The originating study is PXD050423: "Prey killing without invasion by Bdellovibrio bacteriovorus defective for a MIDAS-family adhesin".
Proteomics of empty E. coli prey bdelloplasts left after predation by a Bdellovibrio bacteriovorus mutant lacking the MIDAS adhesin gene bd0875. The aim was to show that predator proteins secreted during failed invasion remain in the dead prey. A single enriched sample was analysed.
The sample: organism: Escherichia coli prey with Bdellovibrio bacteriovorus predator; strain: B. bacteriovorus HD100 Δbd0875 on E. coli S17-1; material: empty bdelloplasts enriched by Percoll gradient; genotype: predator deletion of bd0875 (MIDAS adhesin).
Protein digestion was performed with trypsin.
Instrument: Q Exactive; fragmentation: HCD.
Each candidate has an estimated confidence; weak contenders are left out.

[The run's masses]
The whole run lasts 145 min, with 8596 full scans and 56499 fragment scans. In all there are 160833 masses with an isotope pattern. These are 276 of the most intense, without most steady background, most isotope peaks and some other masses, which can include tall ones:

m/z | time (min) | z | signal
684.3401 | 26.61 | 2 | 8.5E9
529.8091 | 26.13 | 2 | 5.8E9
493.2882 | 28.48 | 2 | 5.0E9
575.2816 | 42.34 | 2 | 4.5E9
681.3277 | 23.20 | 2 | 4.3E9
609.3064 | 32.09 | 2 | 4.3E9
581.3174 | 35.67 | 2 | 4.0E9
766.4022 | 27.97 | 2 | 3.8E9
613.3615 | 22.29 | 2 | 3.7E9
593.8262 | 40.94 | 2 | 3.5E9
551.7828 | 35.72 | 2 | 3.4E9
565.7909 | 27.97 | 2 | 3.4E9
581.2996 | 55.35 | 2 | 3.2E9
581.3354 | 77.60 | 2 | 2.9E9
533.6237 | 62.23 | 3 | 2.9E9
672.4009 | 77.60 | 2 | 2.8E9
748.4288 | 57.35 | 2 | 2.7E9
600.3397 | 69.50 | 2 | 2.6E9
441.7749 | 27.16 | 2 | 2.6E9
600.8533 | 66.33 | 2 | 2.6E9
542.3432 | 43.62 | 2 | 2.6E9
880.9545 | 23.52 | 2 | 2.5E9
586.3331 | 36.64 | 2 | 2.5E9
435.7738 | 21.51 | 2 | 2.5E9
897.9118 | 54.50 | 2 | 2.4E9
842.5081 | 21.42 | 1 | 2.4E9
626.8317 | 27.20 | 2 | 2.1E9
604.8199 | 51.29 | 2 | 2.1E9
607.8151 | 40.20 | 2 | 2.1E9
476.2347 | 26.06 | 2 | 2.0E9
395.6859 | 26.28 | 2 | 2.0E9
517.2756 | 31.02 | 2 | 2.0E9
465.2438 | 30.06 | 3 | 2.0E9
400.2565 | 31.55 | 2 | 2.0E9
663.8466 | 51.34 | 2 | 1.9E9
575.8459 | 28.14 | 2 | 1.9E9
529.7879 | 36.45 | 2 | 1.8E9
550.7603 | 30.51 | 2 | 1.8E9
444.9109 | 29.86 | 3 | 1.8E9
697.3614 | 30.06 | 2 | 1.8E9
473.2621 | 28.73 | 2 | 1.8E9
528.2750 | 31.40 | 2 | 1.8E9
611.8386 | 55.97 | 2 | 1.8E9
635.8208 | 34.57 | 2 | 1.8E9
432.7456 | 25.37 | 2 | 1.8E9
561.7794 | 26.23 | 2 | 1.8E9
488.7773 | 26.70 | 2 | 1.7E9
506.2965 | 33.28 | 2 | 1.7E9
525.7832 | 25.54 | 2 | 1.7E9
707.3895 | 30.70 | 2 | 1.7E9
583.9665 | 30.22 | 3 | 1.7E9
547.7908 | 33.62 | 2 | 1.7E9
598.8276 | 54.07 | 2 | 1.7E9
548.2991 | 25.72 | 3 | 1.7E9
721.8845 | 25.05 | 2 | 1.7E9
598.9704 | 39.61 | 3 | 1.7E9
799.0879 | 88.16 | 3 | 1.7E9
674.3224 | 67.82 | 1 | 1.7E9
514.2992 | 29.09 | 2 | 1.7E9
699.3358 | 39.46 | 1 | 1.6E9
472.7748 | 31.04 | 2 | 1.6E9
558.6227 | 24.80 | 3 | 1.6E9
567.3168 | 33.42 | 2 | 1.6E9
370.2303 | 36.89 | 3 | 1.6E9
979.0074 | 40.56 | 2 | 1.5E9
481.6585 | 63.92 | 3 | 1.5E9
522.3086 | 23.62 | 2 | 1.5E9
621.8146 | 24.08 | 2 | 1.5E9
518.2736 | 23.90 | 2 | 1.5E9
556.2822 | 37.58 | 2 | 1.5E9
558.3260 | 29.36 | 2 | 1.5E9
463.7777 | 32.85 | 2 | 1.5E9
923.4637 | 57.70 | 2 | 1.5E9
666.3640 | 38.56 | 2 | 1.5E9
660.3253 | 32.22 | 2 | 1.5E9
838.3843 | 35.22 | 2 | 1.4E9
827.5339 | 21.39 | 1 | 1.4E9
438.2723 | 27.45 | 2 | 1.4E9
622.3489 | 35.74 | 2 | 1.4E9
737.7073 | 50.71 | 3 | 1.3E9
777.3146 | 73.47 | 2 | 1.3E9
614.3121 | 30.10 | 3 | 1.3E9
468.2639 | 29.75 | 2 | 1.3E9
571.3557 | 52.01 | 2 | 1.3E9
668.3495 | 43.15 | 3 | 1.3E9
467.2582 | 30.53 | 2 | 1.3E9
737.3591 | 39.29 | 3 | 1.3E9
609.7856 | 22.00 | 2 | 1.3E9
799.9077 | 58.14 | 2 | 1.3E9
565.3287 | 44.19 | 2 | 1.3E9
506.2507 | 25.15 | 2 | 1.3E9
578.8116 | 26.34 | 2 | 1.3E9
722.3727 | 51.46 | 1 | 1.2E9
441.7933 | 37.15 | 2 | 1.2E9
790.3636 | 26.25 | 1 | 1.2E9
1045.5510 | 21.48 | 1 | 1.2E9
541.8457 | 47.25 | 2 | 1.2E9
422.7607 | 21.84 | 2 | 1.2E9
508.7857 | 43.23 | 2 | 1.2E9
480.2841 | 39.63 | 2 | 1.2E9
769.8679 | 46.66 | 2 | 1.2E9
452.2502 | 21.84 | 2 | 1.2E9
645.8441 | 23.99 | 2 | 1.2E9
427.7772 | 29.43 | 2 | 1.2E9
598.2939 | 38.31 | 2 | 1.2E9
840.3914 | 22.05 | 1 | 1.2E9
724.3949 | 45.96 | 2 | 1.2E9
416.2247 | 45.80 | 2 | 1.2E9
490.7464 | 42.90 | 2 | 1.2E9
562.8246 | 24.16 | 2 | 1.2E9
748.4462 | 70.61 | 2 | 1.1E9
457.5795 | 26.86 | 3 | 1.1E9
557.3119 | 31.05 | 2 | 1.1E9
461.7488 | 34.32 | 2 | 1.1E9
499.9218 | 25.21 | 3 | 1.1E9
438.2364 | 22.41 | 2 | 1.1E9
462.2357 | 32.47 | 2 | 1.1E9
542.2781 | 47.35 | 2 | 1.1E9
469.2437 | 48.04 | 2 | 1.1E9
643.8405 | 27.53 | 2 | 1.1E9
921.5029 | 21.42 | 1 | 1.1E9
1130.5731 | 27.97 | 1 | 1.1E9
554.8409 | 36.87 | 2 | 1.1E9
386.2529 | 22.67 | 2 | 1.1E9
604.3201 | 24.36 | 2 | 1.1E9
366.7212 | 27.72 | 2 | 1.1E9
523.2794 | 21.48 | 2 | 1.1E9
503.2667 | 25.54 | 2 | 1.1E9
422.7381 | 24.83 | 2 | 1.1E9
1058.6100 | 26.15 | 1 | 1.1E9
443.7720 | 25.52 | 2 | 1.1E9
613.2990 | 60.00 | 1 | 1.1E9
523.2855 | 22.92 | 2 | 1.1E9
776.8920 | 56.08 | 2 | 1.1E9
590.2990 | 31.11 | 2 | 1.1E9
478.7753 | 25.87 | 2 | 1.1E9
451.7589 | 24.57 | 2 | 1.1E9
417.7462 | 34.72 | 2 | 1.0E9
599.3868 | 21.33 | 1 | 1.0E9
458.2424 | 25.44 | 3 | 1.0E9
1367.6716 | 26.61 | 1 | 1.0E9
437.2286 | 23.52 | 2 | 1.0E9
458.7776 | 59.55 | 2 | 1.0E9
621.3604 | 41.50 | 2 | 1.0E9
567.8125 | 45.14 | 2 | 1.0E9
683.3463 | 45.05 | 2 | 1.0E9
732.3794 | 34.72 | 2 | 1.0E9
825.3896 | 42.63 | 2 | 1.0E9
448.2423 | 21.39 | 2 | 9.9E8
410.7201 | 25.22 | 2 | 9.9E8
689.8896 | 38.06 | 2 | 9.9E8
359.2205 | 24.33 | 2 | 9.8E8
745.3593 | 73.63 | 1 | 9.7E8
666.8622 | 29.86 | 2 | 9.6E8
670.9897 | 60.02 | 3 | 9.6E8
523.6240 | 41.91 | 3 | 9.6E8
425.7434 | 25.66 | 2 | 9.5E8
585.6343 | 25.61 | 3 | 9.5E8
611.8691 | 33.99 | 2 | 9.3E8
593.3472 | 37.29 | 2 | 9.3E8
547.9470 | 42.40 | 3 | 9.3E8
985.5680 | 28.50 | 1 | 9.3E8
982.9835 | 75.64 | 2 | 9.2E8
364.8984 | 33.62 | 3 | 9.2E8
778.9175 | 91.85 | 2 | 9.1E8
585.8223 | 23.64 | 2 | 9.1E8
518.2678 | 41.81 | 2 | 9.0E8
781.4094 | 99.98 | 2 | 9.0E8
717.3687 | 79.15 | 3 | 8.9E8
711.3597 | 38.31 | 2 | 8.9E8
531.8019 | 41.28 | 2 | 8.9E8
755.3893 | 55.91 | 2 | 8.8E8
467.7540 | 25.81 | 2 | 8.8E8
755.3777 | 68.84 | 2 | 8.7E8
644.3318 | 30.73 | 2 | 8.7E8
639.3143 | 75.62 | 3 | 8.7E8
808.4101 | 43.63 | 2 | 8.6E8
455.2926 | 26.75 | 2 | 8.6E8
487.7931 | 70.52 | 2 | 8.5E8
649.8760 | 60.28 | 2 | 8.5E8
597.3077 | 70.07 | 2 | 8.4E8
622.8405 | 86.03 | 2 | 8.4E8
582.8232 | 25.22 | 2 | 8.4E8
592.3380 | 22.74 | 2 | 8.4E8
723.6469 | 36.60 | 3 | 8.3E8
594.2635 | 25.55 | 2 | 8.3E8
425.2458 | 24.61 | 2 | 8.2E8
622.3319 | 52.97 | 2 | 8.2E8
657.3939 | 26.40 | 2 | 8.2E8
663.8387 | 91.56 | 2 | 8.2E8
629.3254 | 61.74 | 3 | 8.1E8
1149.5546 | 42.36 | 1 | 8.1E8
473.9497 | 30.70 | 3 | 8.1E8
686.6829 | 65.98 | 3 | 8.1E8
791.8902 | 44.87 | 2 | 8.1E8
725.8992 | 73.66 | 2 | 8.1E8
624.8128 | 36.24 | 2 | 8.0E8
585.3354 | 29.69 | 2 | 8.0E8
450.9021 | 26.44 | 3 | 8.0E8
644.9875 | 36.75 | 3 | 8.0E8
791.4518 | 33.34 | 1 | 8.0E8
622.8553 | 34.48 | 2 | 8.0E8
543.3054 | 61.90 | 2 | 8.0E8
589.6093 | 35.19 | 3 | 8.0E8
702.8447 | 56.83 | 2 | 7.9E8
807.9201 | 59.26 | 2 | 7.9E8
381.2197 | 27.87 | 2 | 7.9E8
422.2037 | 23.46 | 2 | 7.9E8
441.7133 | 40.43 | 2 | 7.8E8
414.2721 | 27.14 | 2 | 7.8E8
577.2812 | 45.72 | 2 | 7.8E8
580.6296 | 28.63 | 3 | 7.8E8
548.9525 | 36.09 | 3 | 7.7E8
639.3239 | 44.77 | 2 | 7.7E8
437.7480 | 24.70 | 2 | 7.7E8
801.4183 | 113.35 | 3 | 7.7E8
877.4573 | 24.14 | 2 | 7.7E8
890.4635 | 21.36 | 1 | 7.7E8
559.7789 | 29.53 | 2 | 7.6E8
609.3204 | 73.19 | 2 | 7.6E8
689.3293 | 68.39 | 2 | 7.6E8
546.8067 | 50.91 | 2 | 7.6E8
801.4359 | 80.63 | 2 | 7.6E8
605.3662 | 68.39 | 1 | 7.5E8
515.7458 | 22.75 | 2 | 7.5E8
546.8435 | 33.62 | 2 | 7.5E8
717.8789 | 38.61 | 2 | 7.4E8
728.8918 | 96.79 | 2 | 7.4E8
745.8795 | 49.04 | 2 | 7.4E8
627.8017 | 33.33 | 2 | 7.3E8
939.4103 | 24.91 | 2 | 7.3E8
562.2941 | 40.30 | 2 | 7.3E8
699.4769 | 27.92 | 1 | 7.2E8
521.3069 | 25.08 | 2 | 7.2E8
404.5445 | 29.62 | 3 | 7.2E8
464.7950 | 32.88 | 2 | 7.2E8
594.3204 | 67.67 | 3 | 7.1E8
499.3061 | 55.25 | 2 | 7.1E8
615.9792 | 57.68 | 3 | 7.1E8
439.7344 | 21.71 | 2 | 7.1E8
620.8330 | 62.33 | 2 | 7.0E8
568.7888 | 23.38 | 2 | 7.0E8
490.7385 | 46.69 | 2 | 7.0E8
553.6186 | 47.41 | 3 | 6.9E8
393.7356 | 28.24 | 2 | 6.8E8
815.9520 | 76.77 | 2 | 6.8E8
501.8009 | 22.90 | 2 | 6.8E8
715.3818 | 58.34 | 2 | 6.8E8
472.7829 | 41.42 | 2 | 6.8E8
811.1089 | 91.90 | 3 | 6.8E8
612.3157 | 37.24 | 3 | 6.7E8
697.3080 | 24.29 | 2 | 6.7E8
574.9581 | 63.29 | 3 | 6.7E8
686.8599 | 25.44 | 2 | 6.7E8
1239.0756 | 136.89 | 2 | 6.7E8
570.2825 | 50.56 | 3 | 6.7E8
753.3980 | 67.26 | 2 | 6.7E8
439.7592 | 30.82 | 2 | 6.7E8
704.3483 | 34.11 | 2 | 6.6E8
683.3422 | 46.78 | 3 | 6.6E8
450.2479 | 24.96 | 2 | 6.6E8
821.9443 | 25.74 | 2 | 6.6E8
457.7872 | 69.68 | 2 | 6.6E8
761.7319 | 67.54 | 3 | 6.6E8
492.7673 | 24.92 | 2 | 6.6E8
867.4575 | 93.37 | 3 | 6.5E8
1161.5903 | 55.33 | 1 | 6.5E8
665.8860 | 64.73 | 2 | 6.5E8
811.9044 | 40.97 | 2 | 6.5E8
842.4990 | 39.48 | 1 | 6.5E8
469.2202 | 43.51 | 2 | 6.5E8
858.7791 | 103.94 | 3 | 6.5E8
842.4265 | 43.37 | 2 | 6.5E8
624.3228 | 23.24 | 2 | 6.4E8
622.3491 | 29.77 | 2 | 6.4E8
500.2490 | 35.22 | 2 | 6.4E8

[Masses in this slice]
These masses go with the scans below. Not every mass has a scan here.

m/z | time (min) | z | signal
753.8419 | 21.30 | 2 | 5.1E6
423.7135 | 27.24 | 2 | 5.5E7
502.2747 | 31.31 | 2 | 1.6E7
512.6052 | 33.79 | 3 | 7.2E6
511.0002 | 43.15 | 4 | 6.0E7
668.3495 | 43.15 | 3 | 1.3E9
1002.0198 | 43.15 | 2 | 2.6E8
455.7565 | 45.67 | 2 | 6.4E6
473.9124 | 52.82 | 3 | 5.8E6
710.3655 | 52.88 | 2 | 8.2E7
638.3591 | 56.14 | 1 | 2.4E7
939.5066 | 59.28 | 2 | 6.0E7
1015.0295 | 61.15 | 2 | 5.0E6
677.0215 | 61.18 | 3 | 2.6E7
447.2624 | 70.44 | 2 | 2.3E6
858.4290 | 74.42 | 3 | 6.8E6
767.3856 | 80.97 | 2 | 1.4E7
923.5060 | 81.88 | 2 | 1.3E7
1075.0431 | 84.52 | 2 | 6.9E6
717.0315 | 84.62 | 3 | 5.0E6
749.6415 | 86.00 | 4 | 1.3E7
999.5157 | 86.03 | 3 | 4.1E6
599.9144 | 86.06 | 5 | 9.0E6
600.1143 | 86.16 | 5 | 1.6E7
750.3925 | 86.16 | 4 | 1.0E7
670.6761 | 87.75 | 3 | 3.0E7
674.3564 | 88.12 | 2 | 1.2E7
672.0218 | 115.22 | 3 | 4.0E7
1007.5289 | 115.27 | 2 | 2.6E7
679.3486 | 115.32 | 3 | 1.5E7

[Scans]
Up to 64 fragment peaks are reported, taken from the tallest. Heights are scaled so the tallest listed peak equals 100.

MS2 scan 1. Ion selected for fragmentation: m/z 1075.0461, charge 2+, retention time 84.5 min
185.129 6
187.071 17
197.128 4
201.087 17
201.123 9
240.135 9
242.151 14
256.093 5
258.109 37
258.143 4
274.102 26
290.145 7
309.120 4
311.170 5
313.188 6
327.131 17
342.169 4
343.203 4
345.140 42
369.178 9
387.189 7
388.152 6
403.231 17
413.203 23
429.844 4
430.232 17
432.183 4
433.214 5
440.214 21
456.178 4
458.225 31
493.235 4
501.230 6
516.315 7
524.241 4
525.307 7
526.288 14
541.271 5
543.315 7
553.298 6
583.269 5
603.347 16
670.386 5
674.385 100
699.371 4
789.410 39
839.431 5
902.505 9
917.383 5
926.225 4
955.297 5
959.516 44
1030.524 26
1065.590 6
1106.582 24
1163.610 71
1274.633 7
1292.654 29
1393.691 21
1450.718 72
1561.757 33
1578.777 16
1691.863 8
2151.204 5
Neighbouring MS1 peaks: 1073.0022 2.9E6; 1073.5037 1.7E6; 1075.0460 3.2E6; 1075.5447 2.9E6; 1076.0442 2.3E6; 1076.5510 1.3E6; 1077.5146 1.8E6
Fragment assignments: 290.145 y2, 403.231 y3, 516.315 y4, 603.347 y5, 674.385 y6, 789.410 y7, 902.505 y8, 959.516 y9, 1106.582 y10, 1163.610 y11, 1292.654 y12, 1393.691 y13, 1450.718 y14, 1578.777 y15, 1691.863 y16, 201.123 b2, 258.143 b3, 387.189 b4, 458.225 b5, 699.371 b7, 1274.633 y12-H2O, 1561.757 y15-NH3, 240.135 b3-H2O, 369.178 b4-H2O, 440.214 b5-H2O, 553.298 b6-H2O, 839.431 b9-H2O, 430.232 a5, 185.129 int(AL), 187.071 int(GE), 201.087 int(EA), 242.151 int(LQ), 256.093 int(SGE-H2O), 258.109 int(GEA), 274.102 int(SGE), 313.188 int(ALQ), 345.140 int(SGEA)
Proposed peptide: LSGEALQGTEGFGIDASILDR
Probability: 99%

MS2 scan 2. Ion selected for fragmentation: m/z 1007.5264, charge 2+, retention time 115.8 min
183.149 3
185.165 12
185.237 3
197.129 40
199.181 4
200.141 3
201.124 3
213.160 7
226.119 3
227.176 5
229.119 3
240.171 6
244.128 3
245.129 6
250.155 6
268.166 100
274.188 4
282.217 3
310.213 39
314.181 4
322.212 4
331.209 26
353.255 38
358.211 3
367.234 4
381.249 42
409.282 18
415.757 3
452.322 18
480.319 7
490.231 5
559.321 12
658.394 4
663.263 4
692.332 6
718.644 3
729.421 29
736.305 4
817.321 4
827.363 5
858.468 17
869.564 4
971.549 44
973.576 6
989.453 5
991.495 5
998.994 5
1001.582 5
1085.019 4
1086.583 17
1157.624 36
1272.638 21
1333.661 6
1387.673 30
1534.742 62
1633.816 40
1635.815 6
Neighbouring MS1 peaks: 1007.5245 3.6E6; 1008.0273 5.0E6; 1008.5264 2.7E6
Fragment assignments: 274.188 y2, 331.209 y3, 559.321 y5, 658.394 y6, 729.421 y7, 858.468 y8, 971.549 y9, 1086.583 y10, 1157.624 y11, 1272.638 y12, 1387.673 y13, 1534.742 y14, 1633.816 y15, 268.166 b3, 381.249 b4, 480.319 b5, 314.181 y3-NH3, 250.155 b3-H2O, 240.171 a3, 353.255 a4, 452.322 a5, 185.165 int(VI-CO), 197.129 int(PV), 201.124 int(DI-CO), 213.160 int(VI), 229.119 int(DI), 310.213 int(PVI), 409.282 int(PVIV)
Proposed peptide: APVIVFDDADIEAVVEGVR
Probability: 99%

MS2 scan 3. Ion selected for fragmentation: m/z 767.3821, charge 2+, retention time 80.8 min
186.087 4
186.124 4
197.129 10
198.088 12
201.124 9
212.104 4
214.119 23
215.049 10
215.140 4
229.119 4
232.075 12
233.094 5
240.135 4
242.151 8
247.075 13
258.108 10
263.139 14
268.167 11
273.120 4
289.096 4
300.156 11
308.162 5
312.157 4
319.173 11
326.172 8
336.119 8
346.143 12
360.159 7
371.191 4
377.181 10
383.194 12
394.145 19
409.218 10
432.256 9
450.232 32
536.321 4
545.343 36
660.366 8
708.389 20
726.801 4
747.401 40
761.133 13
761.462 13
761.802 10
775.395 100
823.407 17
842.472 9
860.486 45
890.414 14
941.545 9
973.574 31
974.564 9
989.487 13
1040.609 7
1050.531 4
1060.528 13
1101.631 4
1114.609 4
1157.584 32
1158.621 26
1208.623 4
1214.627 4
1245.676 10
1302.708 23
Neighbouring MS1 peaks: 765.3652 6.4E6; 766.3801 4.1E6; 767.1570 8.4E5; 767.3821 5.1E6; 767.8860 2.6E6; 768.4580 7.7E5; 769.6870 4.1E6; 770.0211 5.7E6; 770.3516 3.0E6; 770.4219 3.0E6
Fragment assignments: 319.173 y3, 432.256 y4, 545.343 y5, 660.366 y6, 747.401 y7, 860.486 y8, 973.574 y9, 1101.631 y10, 1245.676 y12, 1302.708 y13, 232.075 b2, 289.096 b3, 842.472 y8-H2O, 273.120 int(SGQ)
Proposed peptide: AC[Carbamidomethyl]GSGQLLSDLLSGR
Probability: 85%
Next best: AC[Carbamidomethyl]GSGQLLSDLISGR (prob. 5%)

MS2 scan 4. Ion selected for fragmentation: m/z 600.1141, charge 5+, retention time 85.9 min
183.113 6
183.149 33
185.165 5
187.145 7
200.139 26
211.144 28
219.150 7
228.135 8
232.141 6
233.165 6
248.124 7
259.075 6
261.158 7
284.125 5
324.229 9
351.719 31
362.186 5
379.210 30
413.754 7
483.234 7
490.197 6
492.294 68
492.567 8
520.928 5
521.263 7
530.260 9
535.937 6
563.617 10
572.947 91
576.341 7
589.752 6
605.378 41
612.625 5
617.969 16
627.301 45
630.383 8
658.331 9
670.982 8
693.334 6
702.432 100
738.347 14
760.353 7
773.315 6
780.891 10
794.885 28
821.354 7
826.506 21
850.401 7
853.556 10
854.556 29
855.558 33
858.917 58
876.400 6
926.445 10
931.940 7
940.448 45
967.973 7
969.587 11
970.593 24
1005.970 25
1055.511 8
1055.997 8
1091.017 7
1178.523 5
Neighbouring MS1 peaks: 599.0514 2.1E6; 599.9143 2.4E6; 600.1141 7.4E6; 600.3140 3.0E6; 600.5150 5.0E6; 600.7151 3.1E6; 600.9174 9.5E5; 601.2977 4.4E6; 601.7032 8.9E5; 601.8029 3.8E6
Fragment assignments: 232.141 y2, 379.210 y3, 492.294 y4, 605.378 y5, 702.432 y6, 351.719 y6++, 658.331 b12++, 738.347 b13++, 492.567 b13+++, 794.885 b14++, 530.260 b14+++, 858.917 b15++, 572.947 b15+++, 940.448 b16++, 627.301 b16+++, 1005.970 b17++, 670.982 b17+++, 1055.511 b18++, 1091.017 b19++, 362.186 y3-NH3, 850.401 b15-NH3++, 931.940 b16-NH3++, 183.149 int(PL-CO), 200.139 int(LN-CO), 211.144 int(PL), 228.135 int(LN), 233.165 int(LF-CO), 261.158 int(LF), 284.125 int(PAD), 324.229 int(IPL)
Proposed peptide: KGPLNNPADRDHC[Carbamidomethyl]IQYMVAIPLLFGR picked at isotope +1
Probability: 99%

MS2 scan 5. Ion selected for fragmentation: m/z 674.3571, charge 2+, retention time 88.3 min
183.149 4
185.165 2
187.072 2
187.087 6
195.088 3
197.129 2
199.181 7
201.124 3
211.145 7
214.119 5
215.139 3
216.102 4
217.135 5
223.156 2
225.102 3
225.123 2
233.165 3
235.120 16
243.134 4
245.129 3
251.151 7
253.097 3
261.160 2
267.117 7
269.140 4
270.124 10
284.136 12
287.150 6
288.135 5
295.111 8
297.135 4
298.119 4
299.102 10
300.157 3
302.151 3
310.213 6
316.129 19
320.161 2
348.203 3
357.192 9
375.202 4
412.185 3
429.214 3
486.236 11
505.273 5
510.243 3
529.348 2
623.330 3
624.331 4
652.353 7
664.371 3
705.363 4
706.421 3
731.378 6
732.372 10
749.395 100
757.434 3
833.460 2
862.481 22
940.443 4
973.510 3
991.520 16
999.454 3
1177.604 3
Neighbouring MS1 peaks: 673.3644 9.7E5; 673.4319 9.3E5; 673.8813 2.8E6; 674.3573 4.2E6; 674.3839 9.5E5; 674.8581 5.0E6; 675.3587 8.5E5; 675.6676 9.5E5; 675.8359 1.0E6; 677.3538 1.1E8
Fragment assignments: 505.273 y5, 749.395 y7, 375.202 y7++, 862.481 y8, 991.520 y9, 1177.604 y10, 357.192 b3, 486.236 b4, 731.378 y7-H2O, 732.372 y7-NH3, 973.510 y9-H2O, 183.149 int(LP-CO), 211.145 int(LP), 215.139 int(EL-CO), 217.135 int(PF-CO), 225.123 int(EL-H2O), 243.134 int(EL), 245.129 int(PF), 288.135 int(WE-CO), 298.119 int(WE-H2O), 302.151 int(PFG), 316.129 int(WE), 429.214 int(LWE)
Proposed peptide: GLWELPFGTTAR
Probability: 99%

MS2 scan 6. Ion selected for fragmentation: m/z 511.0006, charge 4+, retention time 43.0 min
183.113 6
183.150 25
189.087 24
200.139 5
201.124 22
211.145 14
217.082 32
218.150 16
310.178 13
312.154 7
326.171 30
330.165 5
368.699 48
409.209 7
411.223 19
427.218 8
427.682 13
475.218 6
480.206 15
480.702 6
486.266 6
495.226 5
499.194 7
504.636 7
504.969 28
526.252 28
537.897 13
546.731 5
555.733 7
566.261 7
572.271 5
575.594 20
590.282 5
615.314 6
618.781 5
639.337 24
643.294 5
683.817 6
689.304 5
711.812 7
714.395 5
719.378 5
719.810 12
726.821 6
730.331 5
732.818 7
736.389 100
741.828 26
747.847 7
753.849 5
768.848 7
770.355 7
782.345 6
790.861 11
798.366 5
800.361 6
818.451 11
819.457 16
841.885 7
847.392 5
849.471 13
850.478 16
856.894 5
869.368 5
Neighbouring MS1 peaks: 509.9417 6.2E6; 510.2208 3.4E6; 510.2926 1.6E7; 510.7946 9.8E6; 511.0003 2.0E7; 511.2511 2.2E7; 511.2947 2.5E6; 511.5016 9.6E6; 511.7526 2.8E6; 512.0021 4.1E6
Fragment assignments: 218.150 y2, 643.294 y17+++, 201.124 b2, 330.165 b3, 798.366 b14++, 200.139 y2-H2O, 747.847 y13-NH3++, 790.861 y14-H2O++, 183.113 b2-H2O, 312.154 b3-H2O
Proposed peptide: ISELSEGQIDTLRDEVAK with a calcium ion in place of two protons (+37.947 Da) (unlocalised)
Probability: 40%

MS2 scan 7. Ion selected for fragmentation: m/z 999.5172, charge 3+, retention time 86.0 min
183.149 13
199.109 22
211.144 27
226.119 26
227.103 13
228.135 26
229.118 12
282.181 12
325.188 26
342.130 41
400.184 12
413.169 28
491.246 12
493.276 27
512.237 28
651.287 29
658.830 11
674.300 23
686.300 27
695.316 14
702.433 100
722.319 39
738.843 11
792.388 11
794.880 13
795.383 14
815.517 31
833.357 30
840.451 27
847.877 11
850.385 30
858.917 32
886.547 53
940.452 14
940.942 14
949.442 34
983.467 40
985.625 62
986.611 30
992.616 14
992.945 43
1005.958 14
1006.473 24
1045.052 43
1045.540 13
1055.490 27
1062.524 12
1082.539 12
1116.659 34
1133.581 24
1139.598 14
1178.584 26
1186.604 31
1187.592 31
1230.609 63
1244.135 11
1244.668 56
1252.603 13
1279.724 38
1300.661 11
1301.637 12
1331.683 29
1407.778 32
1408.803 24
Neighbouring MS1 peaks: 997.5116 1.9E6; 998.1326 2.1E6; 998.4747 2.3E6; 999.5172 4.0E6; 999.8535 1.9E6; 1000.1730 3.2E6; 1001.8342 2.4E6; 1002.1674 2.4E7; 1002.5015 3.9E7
Fragment assignments: 702.433 y6, 815.517 y7, 886.547 y8, 985.625 y9, 1116.659 y10, 1279.724 y11, 1407.778 y12, 1045.052 y17++, 1186.604 y20++, 1300.661 y22++, 1178.584 b11, 794.880 b14++, 858.917 b15++, 940.452 b16++, 1005.958 b17++, 1055.490 b18++, 493.276 b5-NH3, 1045.540 b10-H2O, 1187.592 b21-NH3++, 1244.135 b22-NH3++, 282.181 int(AIP), 325.188 int(PLN), 795.383 b14++ M+1
Proposed peptide: KGPLNNPADRDHC[Carbamidomethyl]IQYMVAIPLLFGR picked at isotope +1
Probability: 85%

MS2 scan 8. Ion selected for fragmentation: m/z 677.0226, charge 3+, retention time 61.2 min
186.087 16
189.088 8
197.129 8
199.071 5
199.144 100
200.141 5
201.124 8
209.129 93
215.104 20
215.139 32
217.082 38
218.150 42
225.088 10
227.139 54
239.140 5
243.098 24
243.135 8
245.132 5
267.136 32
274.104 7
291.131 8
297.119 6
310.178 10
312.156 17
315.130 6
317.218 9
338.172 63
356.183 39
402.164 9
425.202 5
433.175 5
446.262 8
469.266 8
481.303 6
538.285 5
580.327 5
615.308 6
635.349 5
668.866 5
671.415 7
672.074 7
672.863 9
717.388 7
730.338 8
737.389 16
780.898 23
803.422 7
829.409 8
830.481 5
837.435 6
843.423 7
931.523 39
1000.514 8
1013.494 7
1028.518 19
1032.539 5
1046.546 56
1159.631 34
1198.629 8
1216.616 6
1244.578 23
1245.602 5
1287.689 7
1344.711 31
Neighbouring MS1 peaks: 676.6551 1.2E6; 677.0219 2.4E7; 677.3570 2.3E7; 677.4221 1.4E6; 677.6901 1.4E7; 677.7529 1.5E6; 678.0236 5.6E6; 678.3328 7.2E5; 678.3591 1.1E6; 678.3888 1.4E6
Fragment assignments: 218.150 y2, 317.218 y3, 446.262 y4, 717.388 y6, 830.481 y7, 931.523 y8, 1046.546 y9, 1159.631 y10, 580.327 y10++, 1287.689 y11, 1344.711 y12, 672.863 y12++, 737.389 y13++, 780.898 y14++, 837.435 y15++, 227.139 b2, 356.183 b3, 469.266 b4, 200.141 y2-H2O, 201.124 y2-NH3, 635.349 y11-H2O++, 209.129 b2-H2O, 338.172 b3-H2O, 538.285 b5-H2O, 199.144 a2, 186.087 int(GQ), 189.088 int(SE-CO), 197.129 int(TL-H2O), 199.071 int(SE-H2O), 215.139 int(TL), 217.082 int(SE), 243.135 int(EL), 274.104 int(SEG), 297.119 int(EGQ-H2O), 315.130 int(EGQ), 402.164 int(SEGQ)
Proposed peptide: [Delta:H(2)C(2)]-ISELSEGQIDTLRDEVAK
Probability: 90%

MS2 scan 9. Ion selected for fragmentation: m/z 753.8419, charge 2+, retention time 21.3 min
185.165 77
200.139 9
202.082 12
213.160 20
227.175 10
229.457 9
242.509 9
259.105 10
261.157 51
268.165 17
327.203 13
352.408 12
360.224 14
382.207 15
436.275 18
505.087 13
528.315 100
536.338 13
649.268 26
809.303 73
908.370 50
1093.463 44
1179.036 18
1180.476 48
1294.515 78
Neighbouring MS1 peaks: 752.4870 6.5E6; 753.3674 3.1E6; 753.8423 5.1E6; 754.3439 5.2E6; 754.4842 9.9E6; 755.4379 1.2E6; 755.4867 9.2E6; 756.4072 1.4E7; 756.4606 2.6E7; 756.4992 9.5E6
Fragment assignments: 649.268 y5, 809.303 y6, 908.370 y7, 1093.463 y9, 1180.476 y10, 1294.515 y11, 213.160 b2, 327.203 b3, 185.165 a2, 202.082 int(NS), 259.105 int(NSG)
Proposed peptide: VINSGQVC[Carbamidomethyl]NC[Carbamidomethyl]AER
Probability: 99%

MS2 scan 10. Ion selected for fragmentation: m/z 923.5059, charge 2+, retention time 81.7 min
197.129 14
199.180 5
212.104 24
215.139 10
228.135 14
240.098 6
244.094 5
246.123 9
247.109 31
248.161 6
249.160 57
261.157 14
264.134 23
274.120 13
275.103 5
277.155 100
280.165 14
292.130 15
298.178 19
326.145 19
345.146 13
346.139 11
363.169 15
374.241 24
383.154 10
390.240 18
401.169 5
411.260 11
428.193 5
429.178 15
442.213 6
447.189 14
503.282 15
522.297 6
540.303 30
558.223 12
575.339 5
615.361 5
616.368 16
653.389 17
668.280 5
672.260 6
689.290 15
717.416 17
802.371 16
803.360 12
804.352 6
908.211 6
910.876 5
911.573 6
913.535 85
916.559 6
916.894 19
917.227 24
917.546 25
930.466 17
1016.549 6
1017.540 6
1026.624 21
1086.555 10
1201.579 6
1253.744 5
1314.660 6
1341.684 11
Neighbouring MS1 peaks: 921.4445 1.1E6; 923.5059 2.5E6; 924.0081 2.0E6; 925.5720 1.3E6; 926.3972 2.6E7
Fragment assignments: none
Proposed peptide: no peptide assigned

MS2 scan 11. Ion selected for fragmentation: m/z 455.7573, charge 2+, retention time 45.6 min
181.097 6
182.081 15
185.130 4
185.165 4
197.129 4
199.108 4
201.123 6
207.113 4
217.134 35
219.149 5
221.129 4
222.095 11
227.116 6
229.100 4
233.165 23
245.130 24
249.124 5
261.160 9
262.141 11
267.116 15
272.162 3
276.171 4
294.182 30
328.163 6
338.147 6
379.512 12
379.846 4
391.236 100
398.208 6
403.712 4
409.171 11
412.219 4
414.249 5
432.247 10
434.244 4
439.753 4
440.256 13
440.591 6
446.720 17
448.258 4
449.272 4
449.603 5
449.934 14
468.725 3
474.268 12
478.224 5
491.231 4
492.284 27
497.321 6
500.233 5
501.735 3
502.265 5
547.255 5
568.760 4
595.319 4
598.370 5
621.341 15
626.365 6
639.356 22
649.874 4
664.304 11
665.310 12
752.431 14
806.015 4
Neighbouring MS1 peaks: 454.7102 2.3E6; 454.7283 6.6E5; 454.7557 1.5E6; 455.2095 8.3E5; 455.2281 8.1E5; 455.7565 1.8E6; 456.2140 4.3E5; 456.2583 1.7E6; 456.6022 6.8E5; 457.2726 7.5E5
Fragment assignments: 294.182 y2, 391.236 y3, 492.284 y4, 639.356 y5, 752.431 y6, 272.162 b3, 276.171 y2-H2O, 474.268 y4-H2O, 621.341 y5-H2O, 502.265 b5-H2O
Proposed peptide: SALFTPFK
Probability: 99%

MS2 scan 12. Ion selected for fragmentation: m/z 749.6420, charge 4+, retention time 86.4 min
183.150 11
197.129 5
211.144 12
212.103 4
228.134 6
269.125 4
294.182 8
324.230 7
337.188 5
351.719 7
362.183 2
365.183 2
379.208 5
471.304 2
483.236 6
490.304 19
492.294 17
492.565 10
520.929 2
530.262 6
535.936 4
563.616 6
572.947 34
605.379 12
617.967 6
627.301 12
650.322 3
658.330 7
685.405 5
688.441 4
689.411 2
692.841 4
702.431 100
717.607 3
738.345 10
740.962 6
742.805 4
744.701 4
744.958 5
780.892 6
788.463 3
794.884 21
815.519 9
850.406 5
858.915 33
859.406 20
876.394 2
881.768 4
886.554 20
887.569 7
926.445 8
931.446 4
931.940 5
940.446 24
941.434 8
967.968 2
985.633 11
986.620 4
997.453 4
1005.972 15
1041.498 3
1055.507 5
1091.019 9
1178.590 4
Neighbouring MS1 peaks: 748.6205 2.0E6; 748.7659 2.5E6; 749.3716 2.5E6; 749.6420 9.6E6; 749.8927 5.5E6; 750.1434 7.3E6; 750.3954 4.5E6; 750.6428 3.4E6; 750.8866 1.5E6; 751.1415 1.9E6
Fragment assignments: 379.208 y3, 492.294 y4, 605.379 y5, 702.431 y6, 351.719 y6++, 815.519 y7, 886.554 y8, 985.633 y9, 1178.590 b11, 658.330 b12++, 738.345 b13++, 492.565 b13+++, 794.884 b14++, 530.262 b14+++, 858.915 b15++, 572.947 b15+++, 940.446 b16++, 627.301 b16+++, 1005.972 b17++, 1055.507 b18++, 1091.019 b19++, 362.183 y3-NH3, 685.405 y6-NH3, 850.406 b15-NH3++, 931.446 b16-H2O++, 931.940 b16-NH3++, 997.453 b17-NH3++, 183.150 int(PL-CO), 211.144 int(PL), 212.103 int(NP), 228.134 int(LN), 324.230 int(IPL)
Proposed peptide: KGPLNNPADRDHC[Carbamidomethyl]IQYMVAIPLLFGR
Probability: 99%

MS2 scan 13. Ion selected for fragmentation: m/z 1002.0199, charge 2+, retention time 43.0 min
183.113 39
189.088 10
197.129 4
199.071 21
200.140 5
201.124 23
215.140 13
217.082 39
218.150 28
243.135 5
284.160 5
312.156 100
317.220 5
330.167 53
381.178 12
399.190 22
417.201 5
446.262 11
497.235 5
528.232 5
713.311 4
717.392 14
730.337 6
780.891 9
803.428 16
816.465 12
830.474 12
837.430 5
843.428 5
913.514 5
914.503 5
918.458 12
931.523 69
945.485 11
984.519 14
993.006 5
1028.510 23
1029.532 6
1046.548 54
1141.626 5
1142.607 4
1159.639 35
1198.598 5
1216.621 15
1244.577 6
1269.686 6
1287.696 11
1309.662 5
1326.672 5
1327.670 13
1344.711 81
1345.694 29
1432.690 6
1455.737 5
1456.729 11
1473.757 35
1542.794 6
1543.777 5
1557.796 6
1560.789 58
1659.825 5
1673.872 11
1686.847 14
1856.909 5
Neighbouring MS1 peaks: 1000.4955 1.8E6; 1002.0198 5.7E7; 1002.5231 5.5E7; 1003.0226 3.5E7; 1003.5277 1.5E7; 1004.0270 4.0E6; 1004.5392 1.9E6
Compared with scan 8, the neutral mass is about 26.02 Da lighter. Shared peaks include scan 8's y7, y8, y9, y10, y11, y12, y14++ and y15++. Shifted by that mass: scan 8's b2 to 201.124, b3 to 330.167.
Fragment assignments: 218.150 y2, 317.220 y3, 446.262 y4, 717.392 y6, 830.474 y7, 931.523 y8, 1046.548 y9, 1159.639 y10, 1287.696 y11, 1344.711 y12, 1473.757 y13, 1560.789 y14, 780.891 y14++, 1673.872 y15, 837.430 y15++, 945.485 y17++, 201.124 b2, 330.167 b3, 1557.796 b14, 1856.909 b17, 200.140 y2-H2O, 913.514 y8-H2O, 914.503 y8-NH3, 1029.532 y9-NH3, 1141.626 y10-H2O, 1142.607 y10-NH3, 1269.686 y11-H2O, 1327.670 y12-NH3, 1455.737 y13-H2O, 1456.729 y13-NH3, 1542.794 y14-H2O, 1543.777 y14-NH3, 183.113 b2-H2O, 312.156 b3-H2O, 993.006 parent-H2O++, 189.088 int(SE-CO), 197.129 int(TL-H2O), 199.071 int(SE-H2O), 215.140 int(TL), 217.082 int(SE), 243.135 int(EL), 417.201 int(SELS)
Proposed peptide: ISELSEGQIDTLRDEVAK
Probability: 99%

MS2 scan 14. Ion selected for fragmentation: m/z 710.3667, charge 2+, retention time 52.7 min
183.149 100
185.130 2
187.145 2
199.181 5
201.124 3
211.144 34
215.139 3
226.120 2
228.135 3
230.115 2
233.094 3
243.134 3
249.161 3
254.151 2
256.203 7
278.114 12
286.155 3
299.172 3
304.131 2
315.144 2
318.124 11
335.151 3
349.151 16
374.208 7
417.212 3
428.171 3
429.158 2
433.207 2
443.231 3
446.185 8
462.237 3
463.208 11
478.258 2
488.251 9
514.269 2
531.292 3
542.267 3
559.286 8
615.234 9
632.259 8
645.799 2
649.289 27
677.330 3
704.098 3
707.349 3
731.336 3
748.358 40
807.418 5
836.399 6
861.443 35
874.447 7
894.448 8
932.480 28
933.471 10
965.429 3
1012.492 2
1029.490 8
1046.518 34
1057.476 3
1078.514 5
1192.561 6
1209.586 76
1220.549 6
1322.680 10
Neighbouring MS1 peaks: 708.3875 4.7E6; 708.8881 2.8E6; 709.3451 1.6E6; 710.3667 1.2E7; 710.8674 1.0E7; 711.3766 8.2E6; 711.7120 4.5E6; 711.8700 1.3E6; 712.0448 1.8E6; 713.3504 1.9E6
Fragment assignments: 335.151 y2, 463.208 y3, 649.289 y4, 748.358 y5, 861.443 y6, 932.480 y7, 1046.518 y8, 1209.586 y9, 1322.680 y10, 211.144 b2, 374.208 b3, 488.251 b4, 559.286 b5, 318.124 y2-NH3, 446.185 y3-NH3, 632.259 y4-NH3, 731.336 y5-NH3, 1029.490 y8-NH3, 1192.561 y9-NH3, 542.267 b5-NH3, 183.149 a2, 531.292 a5, 185.130 int(AI), 278.114 int(YN), 286.155 int(VW), 299.172 int(NAI), 315.144 int(WQ), 349.151 int(YNA), 462.237 int(IYNA)
Proposed peptide: PIYNAIVWQC[Carbamidomethyl]R
Probability: 99%

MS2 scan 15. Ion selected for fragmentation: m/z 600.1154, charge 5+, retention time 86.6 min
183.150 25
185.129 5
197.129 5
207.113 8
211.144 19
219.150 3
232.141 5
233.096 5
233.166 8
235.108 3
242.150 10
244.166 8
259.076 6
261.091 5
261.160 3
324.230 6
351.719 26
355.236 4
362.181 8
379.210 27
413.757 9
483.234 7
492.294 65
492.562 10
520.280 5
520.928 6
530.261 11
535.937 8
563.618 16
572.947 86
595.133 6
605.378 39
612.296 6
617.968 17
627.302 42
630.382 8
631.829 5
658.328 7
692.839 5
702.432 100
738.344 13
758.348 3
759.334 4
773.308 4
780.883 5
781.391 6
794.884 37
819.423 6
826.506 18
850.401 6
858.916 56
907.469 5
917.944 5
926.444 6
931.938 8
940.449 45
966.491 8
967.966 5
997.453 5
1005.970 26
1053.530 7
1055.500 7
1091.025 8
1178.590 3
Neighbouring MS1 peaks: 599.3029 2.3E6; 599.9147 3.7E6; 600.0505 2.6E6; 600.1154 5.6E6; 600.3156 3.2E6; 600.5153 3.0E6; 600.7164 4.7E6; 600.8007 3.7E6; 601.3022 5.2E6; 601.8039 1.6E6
Fragment assignments: 232.141 y2, 379.210 y3, 492.294 y4, 605.378 y5, 702.432 y6, 351.719 y6++, 907.469 b9, 1178.590 b11, 658.328 b12++, 738.344 b13++, 492.562 b13+++, 794.884 b14++, 530.261 b14+++, 858.916 b15++, 572.947 b15+++, 940.449 b16++, 627.302 b16+++, 1005.970 b17++, 1055.500 b18++, 1091.025 b19++, 362.181 y3-NH3, 850.401 b15-NH3++, 931.938 b16-NH3++, 997.453 b17-NH3++, 183.150 int(PL-CO), 185.129 int(AI), 211.144 int(PL), 233.166 int(LF-CO), 242.150 int(IQ), 261.160 int(LF), 324.230 int(IPL)
Proposed peptide: KGPLNNPADRDHC[Carbamidomethyl]IQYMVAIPLLFGR picked at isotope +1
Probability: 99%

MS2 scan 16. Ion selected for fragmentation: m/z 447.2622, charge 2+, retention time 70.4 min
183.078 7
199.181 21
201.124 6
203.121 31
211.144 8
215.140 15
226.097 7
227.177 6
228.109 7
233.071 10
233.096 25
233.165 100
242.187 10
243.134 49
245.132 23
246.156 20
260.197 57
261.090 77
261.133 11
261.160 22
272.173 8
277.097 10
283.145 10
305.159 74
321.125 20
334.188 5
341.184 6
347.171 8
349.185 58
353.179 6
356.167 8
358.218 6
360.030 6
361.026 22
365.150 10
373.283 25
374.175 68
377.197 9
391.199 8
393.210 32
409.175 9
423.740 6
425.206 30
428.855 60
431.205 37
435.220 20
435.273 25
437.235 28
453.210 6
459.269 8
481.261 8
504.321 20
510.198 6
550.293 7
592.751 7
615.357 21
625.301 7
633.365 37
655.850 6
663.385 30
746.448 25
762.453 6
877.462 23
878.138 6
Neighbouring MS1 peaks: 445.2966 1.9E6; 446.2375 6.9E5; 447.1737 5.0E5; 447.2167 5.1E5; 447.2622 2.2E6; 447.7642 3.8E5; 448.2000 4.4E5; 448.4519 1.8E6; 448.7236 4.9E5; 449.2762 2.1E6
Fragment assignments: 260.197 y2, 373.283 y3, 504.321 y4, 633.365 y5, 746.448 y6, 261.160 b2, 242.187 y2-H2O, 615.357 y5-H2O, 233.165 a2, 356.167 int(LEM-H2O), 358.218 int(MLL), 374.175 int(LEM)
Proposed peptide: FLEMLLK
Probability: 98%

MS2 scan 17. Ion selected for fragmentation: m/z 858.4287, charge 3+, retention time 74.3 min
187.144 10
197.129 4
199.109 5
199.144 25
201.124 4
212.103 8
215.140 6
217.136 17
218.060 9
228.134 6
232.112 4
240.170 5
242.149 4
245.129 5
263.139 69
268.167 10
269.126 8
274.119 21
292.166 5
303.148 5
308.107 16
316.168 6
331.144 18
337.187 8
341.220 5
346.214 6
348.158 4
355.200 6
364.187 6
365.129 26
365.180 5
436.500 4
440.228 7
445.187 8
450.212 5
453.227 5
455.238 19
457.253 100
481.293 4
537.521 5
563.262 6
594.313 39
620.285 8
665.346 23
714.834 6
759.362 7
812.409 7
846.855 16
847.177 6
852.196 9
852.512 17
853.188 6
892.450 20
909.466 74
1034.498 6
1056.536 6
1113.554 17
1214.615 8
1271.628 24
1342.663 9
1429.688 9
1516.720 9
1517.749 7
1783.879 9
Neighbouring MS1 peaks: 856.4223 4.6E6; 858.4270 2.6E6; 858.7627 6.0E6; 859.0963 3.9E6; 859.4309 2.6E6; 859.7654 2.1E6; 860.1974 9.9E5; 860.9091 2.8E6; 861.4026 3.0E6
Fragment assignments: 457.253 y4, 594.313 y5, 665.346 y6, 812.409 y7, 909.466 y8, 455.238 y8++, 1056.536 y9, 1113.554 y10, 1214.615 y11, 1271.628 y12, 1342.663 y13, 1429.688 y14, 1516.720 y15, 1783.879 y18, 892.450 y18++, 199.144 b2, 346.214 b3, 563.262 b5, 1517.749 b16, 440.228 y4-NH3, 201.124 int(LS), 212.103 int(NP), 217.136 int(FP-CO), 218.060 int(C[Carbamidomethyl]G), 228.134 int(IN), 245.129 int(FP), 268.167 int(PGL), 269.126 int(NPG), 308.107 int(FC[Carbamidomethyl]), 316.168 int(PFA), 331.144 int(C[Carbamidomethyl]GI), 355.200 int(PGLS), 365.129 int(FC[Carbamidomethyl]G), 445.187 int(C[Carbamidomethyl]GIN), 453.227 int(PFAH)
Proposed peptide: VVFC[Carbamidomethyl]GINPGLSSAGTGFPFAHPANR
Probability: 99%

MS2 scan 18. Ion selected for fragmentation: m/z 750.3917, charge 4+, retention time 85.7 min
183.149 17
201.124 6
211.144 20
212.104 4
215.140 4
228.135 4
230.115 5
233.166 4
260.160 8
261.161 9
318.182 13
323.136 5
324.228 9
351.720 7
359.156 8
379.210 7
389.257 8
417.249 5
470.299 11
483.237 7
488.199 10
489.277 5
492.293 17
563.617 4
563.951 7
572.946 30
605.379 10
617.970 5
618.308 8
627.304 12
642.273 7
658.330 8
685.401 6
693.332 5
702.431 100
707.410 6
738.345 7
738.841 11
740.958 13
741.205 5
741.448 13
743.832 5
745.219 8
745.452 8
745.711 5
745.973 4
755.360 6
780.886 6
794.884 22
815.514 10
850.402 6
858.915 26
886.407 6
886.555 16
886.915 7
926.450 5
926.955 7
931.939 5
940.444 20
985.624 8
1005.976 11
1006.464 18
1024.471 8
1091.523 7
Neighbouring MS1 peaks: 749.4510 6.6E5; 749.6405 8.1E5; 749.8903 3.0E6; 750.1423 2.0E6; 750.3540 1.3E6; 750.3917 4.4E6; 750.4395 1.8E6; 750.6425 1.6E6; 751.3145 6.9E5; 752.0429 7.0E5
Fragment assignments: 379.210 y3, 492.293 y4, 605.379 y5, 702.431 y6, 351.720 y6++, 815.514 y7, 886.555 y8, 985.624 y9, 658.330 b12++, 738.345 b13++, 794.884 b14++, 858.915 b15++, 572.946 b15+++, 940.444 b16++, 627.304 b16+++, 1005.976 b17++, 685.401 y6-NH3, 850.402 b15-NH3++, 931.939 b16-NH3++, 183.149 int(PL-CO), 211.144 int(PL), 212.104 int(NP), 228.135 int(LN), 233.166 int(LF-CO), 261.161 int(LF), 318.182 int(LFG), 324.228 int(IPL), 738.841 b13++ M+1
Proposed peptide: KGPLNNPADRDHC[Carbamidomethyl]IQYMVAIPLLFGR picked at isotope +3
Probability: 90%

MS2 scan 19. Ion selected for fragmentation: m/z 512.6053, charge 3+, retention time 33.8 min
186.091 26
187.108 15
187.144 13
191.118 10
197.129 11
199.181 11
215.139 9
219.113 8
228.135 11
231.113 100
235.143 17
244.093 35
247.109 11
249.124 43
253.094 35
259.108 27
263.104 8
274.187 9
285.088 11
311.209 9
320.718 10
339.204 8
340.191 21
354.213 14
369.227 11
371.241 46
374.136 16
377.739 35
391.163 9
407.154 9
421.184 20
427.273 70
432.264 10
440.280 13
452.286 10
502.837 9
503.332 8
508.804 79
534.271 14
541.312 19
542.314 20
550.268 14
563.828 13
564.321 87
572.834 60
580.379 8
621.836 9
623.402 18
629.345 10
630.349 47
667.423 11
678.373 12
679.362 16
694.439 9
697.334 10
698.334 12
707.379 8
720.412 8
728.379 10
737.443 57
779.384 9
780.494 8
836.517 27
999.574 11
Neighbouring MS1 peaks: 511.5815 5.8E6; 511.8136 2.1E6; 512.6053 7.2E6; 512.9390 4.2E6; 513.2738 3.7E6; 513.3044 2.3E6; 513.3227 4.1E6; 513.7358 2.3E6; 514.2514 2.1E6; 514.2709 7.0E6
Fragment assignments: 274.187 y2, 371.241 y3, 320.718 y5++, 377.739 y6++, 427.273 y7++, 508.804 y8++, 572.834 y9++, 630.349 y10++, 354.213 y3-NH3, 623.402 y5-NH3, 737.443 y6-NH3, 369.227 y6-NH3++, 836.517 y7-NH3, 999.574 y8-NH3, 564.321 y9-NH3++, 621.836 y10-NH3++, 259.108 b2-H2O, 374.136 b3-H2O, 249.124 a2, 197.129 int(PV), 228.135 int(NL), 244.093 int(DQ), 263.104 int(FD), 391.163 int(FDQ), 407.154 int(DQY)
Proposed peptide: EFDQYVNLRPVR
Probability: 99%

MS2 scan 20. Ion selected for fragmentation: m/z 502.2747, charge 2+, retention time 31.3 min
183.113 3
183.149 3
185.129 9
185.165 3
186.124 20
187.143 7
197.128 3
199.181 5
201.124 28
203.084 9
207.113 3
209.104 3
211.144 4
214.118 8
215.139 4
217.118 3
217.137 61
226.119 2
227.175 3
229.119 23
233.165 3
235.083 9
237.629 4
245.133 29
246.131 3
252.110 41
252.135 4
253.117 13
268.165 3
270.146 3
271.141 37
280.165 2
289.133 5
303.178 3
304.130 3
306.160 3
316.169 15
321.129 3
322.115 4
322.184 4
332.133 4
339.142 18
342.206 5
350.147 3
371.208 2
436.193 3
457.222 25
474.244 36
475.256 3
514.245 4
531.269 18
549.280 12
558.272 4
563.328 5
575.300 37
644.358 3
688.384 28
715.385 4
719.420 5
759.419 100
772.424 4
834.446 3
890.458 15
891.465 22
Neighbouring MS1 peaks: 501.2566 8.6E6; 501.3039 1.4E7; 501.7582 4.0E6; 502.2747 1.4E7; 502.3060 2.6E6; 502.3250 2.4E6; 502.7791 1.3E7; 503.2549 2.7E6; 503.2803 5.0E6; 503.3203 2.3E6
Fragment assignments: 306.160 y2, 237.629 y4++, 575.300 y5, 688.384 y6, 759.419 y7, 890.458 y8, 245.133 b2, 316.169 b3, 289.133 y2-NH3, 457.222 y4-NH3, 229.119 y4-NH3++, 558.272 y5-NH3, 371.208 y7-H2O++, 217.137 a2, 185.129 int(AI), 187.143 int(IT-CO), 197.128 int(IT-H2O), 203.084 int(MA), 215.139 int(IT), 252.135 int(TPA-H2O), 270.146 int(TPA)
Proposed peptide: LMAITPAMR
Probability: 99%

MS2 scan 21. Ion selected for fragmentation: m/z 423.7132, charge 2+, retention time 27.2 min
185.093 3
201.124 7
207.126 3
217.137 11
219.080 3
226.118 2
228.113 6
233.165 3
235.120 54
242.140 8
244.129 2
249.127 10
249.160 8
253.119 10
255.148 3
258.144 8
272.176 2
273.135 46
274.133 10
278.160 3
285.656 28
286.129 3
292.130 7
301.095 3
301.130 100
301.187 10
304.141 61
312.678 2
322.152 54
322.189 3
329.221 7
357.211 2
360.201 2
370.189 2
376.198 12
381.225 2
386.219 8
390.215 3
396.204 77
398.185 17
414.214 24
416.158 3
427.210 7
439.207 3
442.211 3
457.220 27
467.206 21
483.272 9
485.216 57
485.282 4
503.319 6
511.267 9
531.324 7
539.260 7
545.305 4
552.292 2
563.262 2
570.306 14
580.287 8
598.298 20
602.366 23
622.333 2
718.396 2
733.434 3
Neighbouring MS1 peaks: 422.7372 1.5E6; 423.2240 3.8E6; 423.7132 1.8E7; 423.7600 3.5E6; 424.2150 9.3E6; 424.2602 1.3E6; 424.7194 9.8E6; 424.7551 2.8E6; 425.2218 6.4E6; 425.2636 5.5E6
Fragment assignments: 249.127 y2, 185.093 b2, 322.152 b3, 485.216 b4, 598.298 b5, 304.141 b3-H2O, 467.206 b4-H2O, 580.287 b5-H2O, 457.220 a4, 570.306 a5, 398.185 int(PHY), 414.214 int(HYI), 511.267 int(PHYI)
Proposed peptide: SPHYIVM
Probability: 75%

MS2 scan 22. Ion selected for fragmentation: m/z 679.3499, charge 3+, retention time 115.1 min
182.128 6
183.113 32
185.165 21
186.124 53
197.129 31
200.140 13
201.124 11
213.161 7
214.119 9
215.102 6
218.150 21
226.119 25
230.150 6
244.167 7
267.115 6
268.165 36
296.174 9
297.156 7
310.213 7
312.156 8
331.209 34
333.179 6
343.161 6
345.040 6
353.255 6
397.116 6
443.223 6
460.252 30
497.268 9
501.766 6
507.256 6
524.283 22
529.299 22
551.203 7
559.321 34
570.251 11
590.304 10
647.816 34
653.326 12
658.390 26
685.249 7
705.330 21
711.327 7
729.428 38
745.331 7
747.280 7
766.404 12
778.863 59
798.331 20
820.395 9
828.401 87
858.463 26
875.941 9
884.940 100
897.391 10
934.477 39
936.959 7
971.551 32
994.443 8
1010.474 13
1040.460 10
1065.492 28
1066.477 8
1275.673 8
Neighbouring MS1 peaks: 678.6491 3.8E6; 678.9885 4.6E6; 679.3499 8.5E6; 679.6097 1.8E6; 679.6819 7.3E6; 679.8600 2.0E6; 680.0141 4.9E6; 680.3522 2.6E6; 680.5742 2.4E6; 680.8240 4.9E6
Compared with scan 2, the neutral mass is about 21.99 Da heavier. Recurring here: that scan's b3, y3, y5, y6, y7, y8 and y9.
Fragment assignments: 331.209 y3, 460.252 y4, 559.321 y5, 658.390 y6, 729.428 y7, 858.463 y8, 971.551 y9, 590.304 y11++, 647.816 y12++, 705.330 y13++, 778.863 y14++, 828.401 y15++, 884.940 y16++, 934.477 y17++, 268.165 b3, 1065.492 b10, 443.223 y4-NH3, 875.941 y16-H2O++, 185.165 int(VI-CO), 197.129 int(PV), 213.161 int(VI), 310.213 int(PVI)
Proposed peptide: APVIVFDDADIEAVVEGVR + a sodium ion in place of a proton (+21.982 Da) (site open)
Probability: 90%

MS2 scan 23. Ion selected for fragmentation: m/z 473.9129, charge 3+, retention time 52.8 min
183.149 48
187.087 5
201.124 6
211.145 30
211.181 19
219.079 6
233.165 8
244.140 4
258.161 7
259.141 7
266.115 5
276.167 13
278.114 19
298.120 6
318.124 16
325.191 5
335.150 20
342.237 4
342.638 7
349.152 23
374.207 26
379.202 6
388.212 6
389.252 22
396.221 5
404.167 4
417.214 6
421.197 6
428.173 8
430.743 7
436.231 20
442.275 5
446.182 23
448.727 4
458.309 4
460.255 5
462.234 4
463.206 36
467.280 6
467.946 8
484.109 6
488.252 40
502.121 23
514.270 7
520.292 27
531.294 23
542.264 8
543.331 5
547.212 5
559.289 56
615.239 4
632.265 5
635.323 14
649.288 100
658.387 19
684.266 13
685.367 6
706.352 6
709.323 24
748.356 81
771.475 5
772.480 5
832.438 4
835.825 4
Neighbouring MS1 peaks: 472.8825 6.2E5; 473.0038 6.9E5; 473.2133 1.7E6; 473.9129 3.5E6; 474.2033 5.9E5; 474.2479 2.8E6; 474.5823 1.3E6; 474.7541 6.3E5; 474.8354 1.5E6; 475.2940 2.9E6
Same neutral mass as scan 14, at another charge and at about the same time. The peaks in common include scan 14's b2, b3, b4, b5, y2, y3, y4 and y5.
Fragment assignments: 335.150 y2, 463.206 y3, 649.288 y4, 748.356 y5, 211.145 b2, 374.207 b3, 488.252 b4, 559.289 b5, 318.124 y2-NH3, 446.182 y3-NH3, 632.265 y4-NH3, 542.264 b5-NH3, 183.149 a2, 460.255 a4, 531.294 a5, 278.114 int(YN), 349.152 int(YNA), 462.234 int(IYNA)
Proposed peptide: PIYNAIVWQC[Carbamidomethyl]R
Probability: 99%

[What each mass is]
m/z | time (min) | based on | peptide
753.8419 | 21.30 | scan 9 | VINSGQVC[Carbamidomethyl]NC[Carbamidomethyl]AER
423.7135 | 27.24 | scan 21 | SPHYIVM (uncertain)
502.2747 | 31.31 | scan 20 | LMAITPAMR
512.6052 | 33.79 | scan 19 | EFDQYVNLRPVR
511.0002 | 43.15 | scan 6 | ISELSEGQIDTLRDEVAK, carrying a calcium ion in place of two protons (+37.947 Da) at an undetermined site (only a guess)
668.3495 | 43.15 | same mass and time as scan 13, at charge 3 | ISELSEGQIDTLRDEVAK
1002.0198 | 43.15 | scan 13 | ISELSEGQIDTLRDEVAK
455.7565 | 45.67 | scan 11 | SALFTPFK
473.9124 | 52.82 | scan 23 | PIYNAIVWQC[Carbamidomethyl]R
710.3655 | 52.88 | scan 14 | PIYNAIVWQC[Carbamidomethyl]R
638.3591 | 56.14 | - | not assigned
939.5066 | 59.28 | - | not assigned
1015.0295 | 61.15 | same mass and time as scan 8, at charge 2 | [Delta:H(2)C(2)]-ISELSEGQIDTLRDEVAK
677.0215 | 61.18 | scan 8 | [Delta:H(2)C(2)]-ISELSEGQIDTLRDEVAK
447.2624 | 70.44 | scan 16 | FLEMLLK
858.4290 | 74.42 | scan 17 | VVFC[Carbamidomethyl]GINPGLSSAGTGFPFAHPANR
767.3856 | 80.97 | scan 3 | AC[Carbamidomethyl]GSGQLLSDLLSGR
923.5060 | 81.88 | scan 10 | not assigned
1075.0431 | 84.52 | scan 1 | LSGEALQGTEGFGIDASILDR
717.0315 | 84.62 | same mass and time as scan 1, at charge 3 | LSGEALQGTEGFGIDASILDR
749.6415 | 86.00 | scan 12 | KGPLNNPADRDHC[Carbamidomethyl]IQYMVAIPLLFGR
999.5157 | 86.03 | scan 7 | KGPLNNPADRDHC[Carbamidomethyl]IQYMVAIPLLFGR picked at isotope +1
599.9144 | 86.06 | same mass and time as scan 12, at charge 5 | KGPLNNPADRDHC[Carbamidomethyl]IQYMVAIPLLFGR
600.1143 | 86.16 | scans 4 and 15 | KGPLNNPADRDHC[Carbamidomethyl]IQYMVAIPLLFGR picked at isotope +1
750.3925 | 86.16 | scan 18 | KGPLNNPADRDHC[Carbamidomethyl]IQYMVAIPLLFGR picked at isotope +3
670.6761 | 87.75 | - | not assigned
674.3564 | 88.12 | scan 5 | GLWELPFGTTAR
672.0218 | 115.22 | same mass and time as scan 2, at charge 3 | APVIVFDDADIEAVVEGVR
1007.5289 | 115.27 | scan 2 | APVIVFDDADIEAVVEGVR
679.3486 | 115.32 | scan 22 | APVIVFDDADIEAVVEGVR and a sodium ion in place of a proton (+21.982 Da), position not fixed by the fragments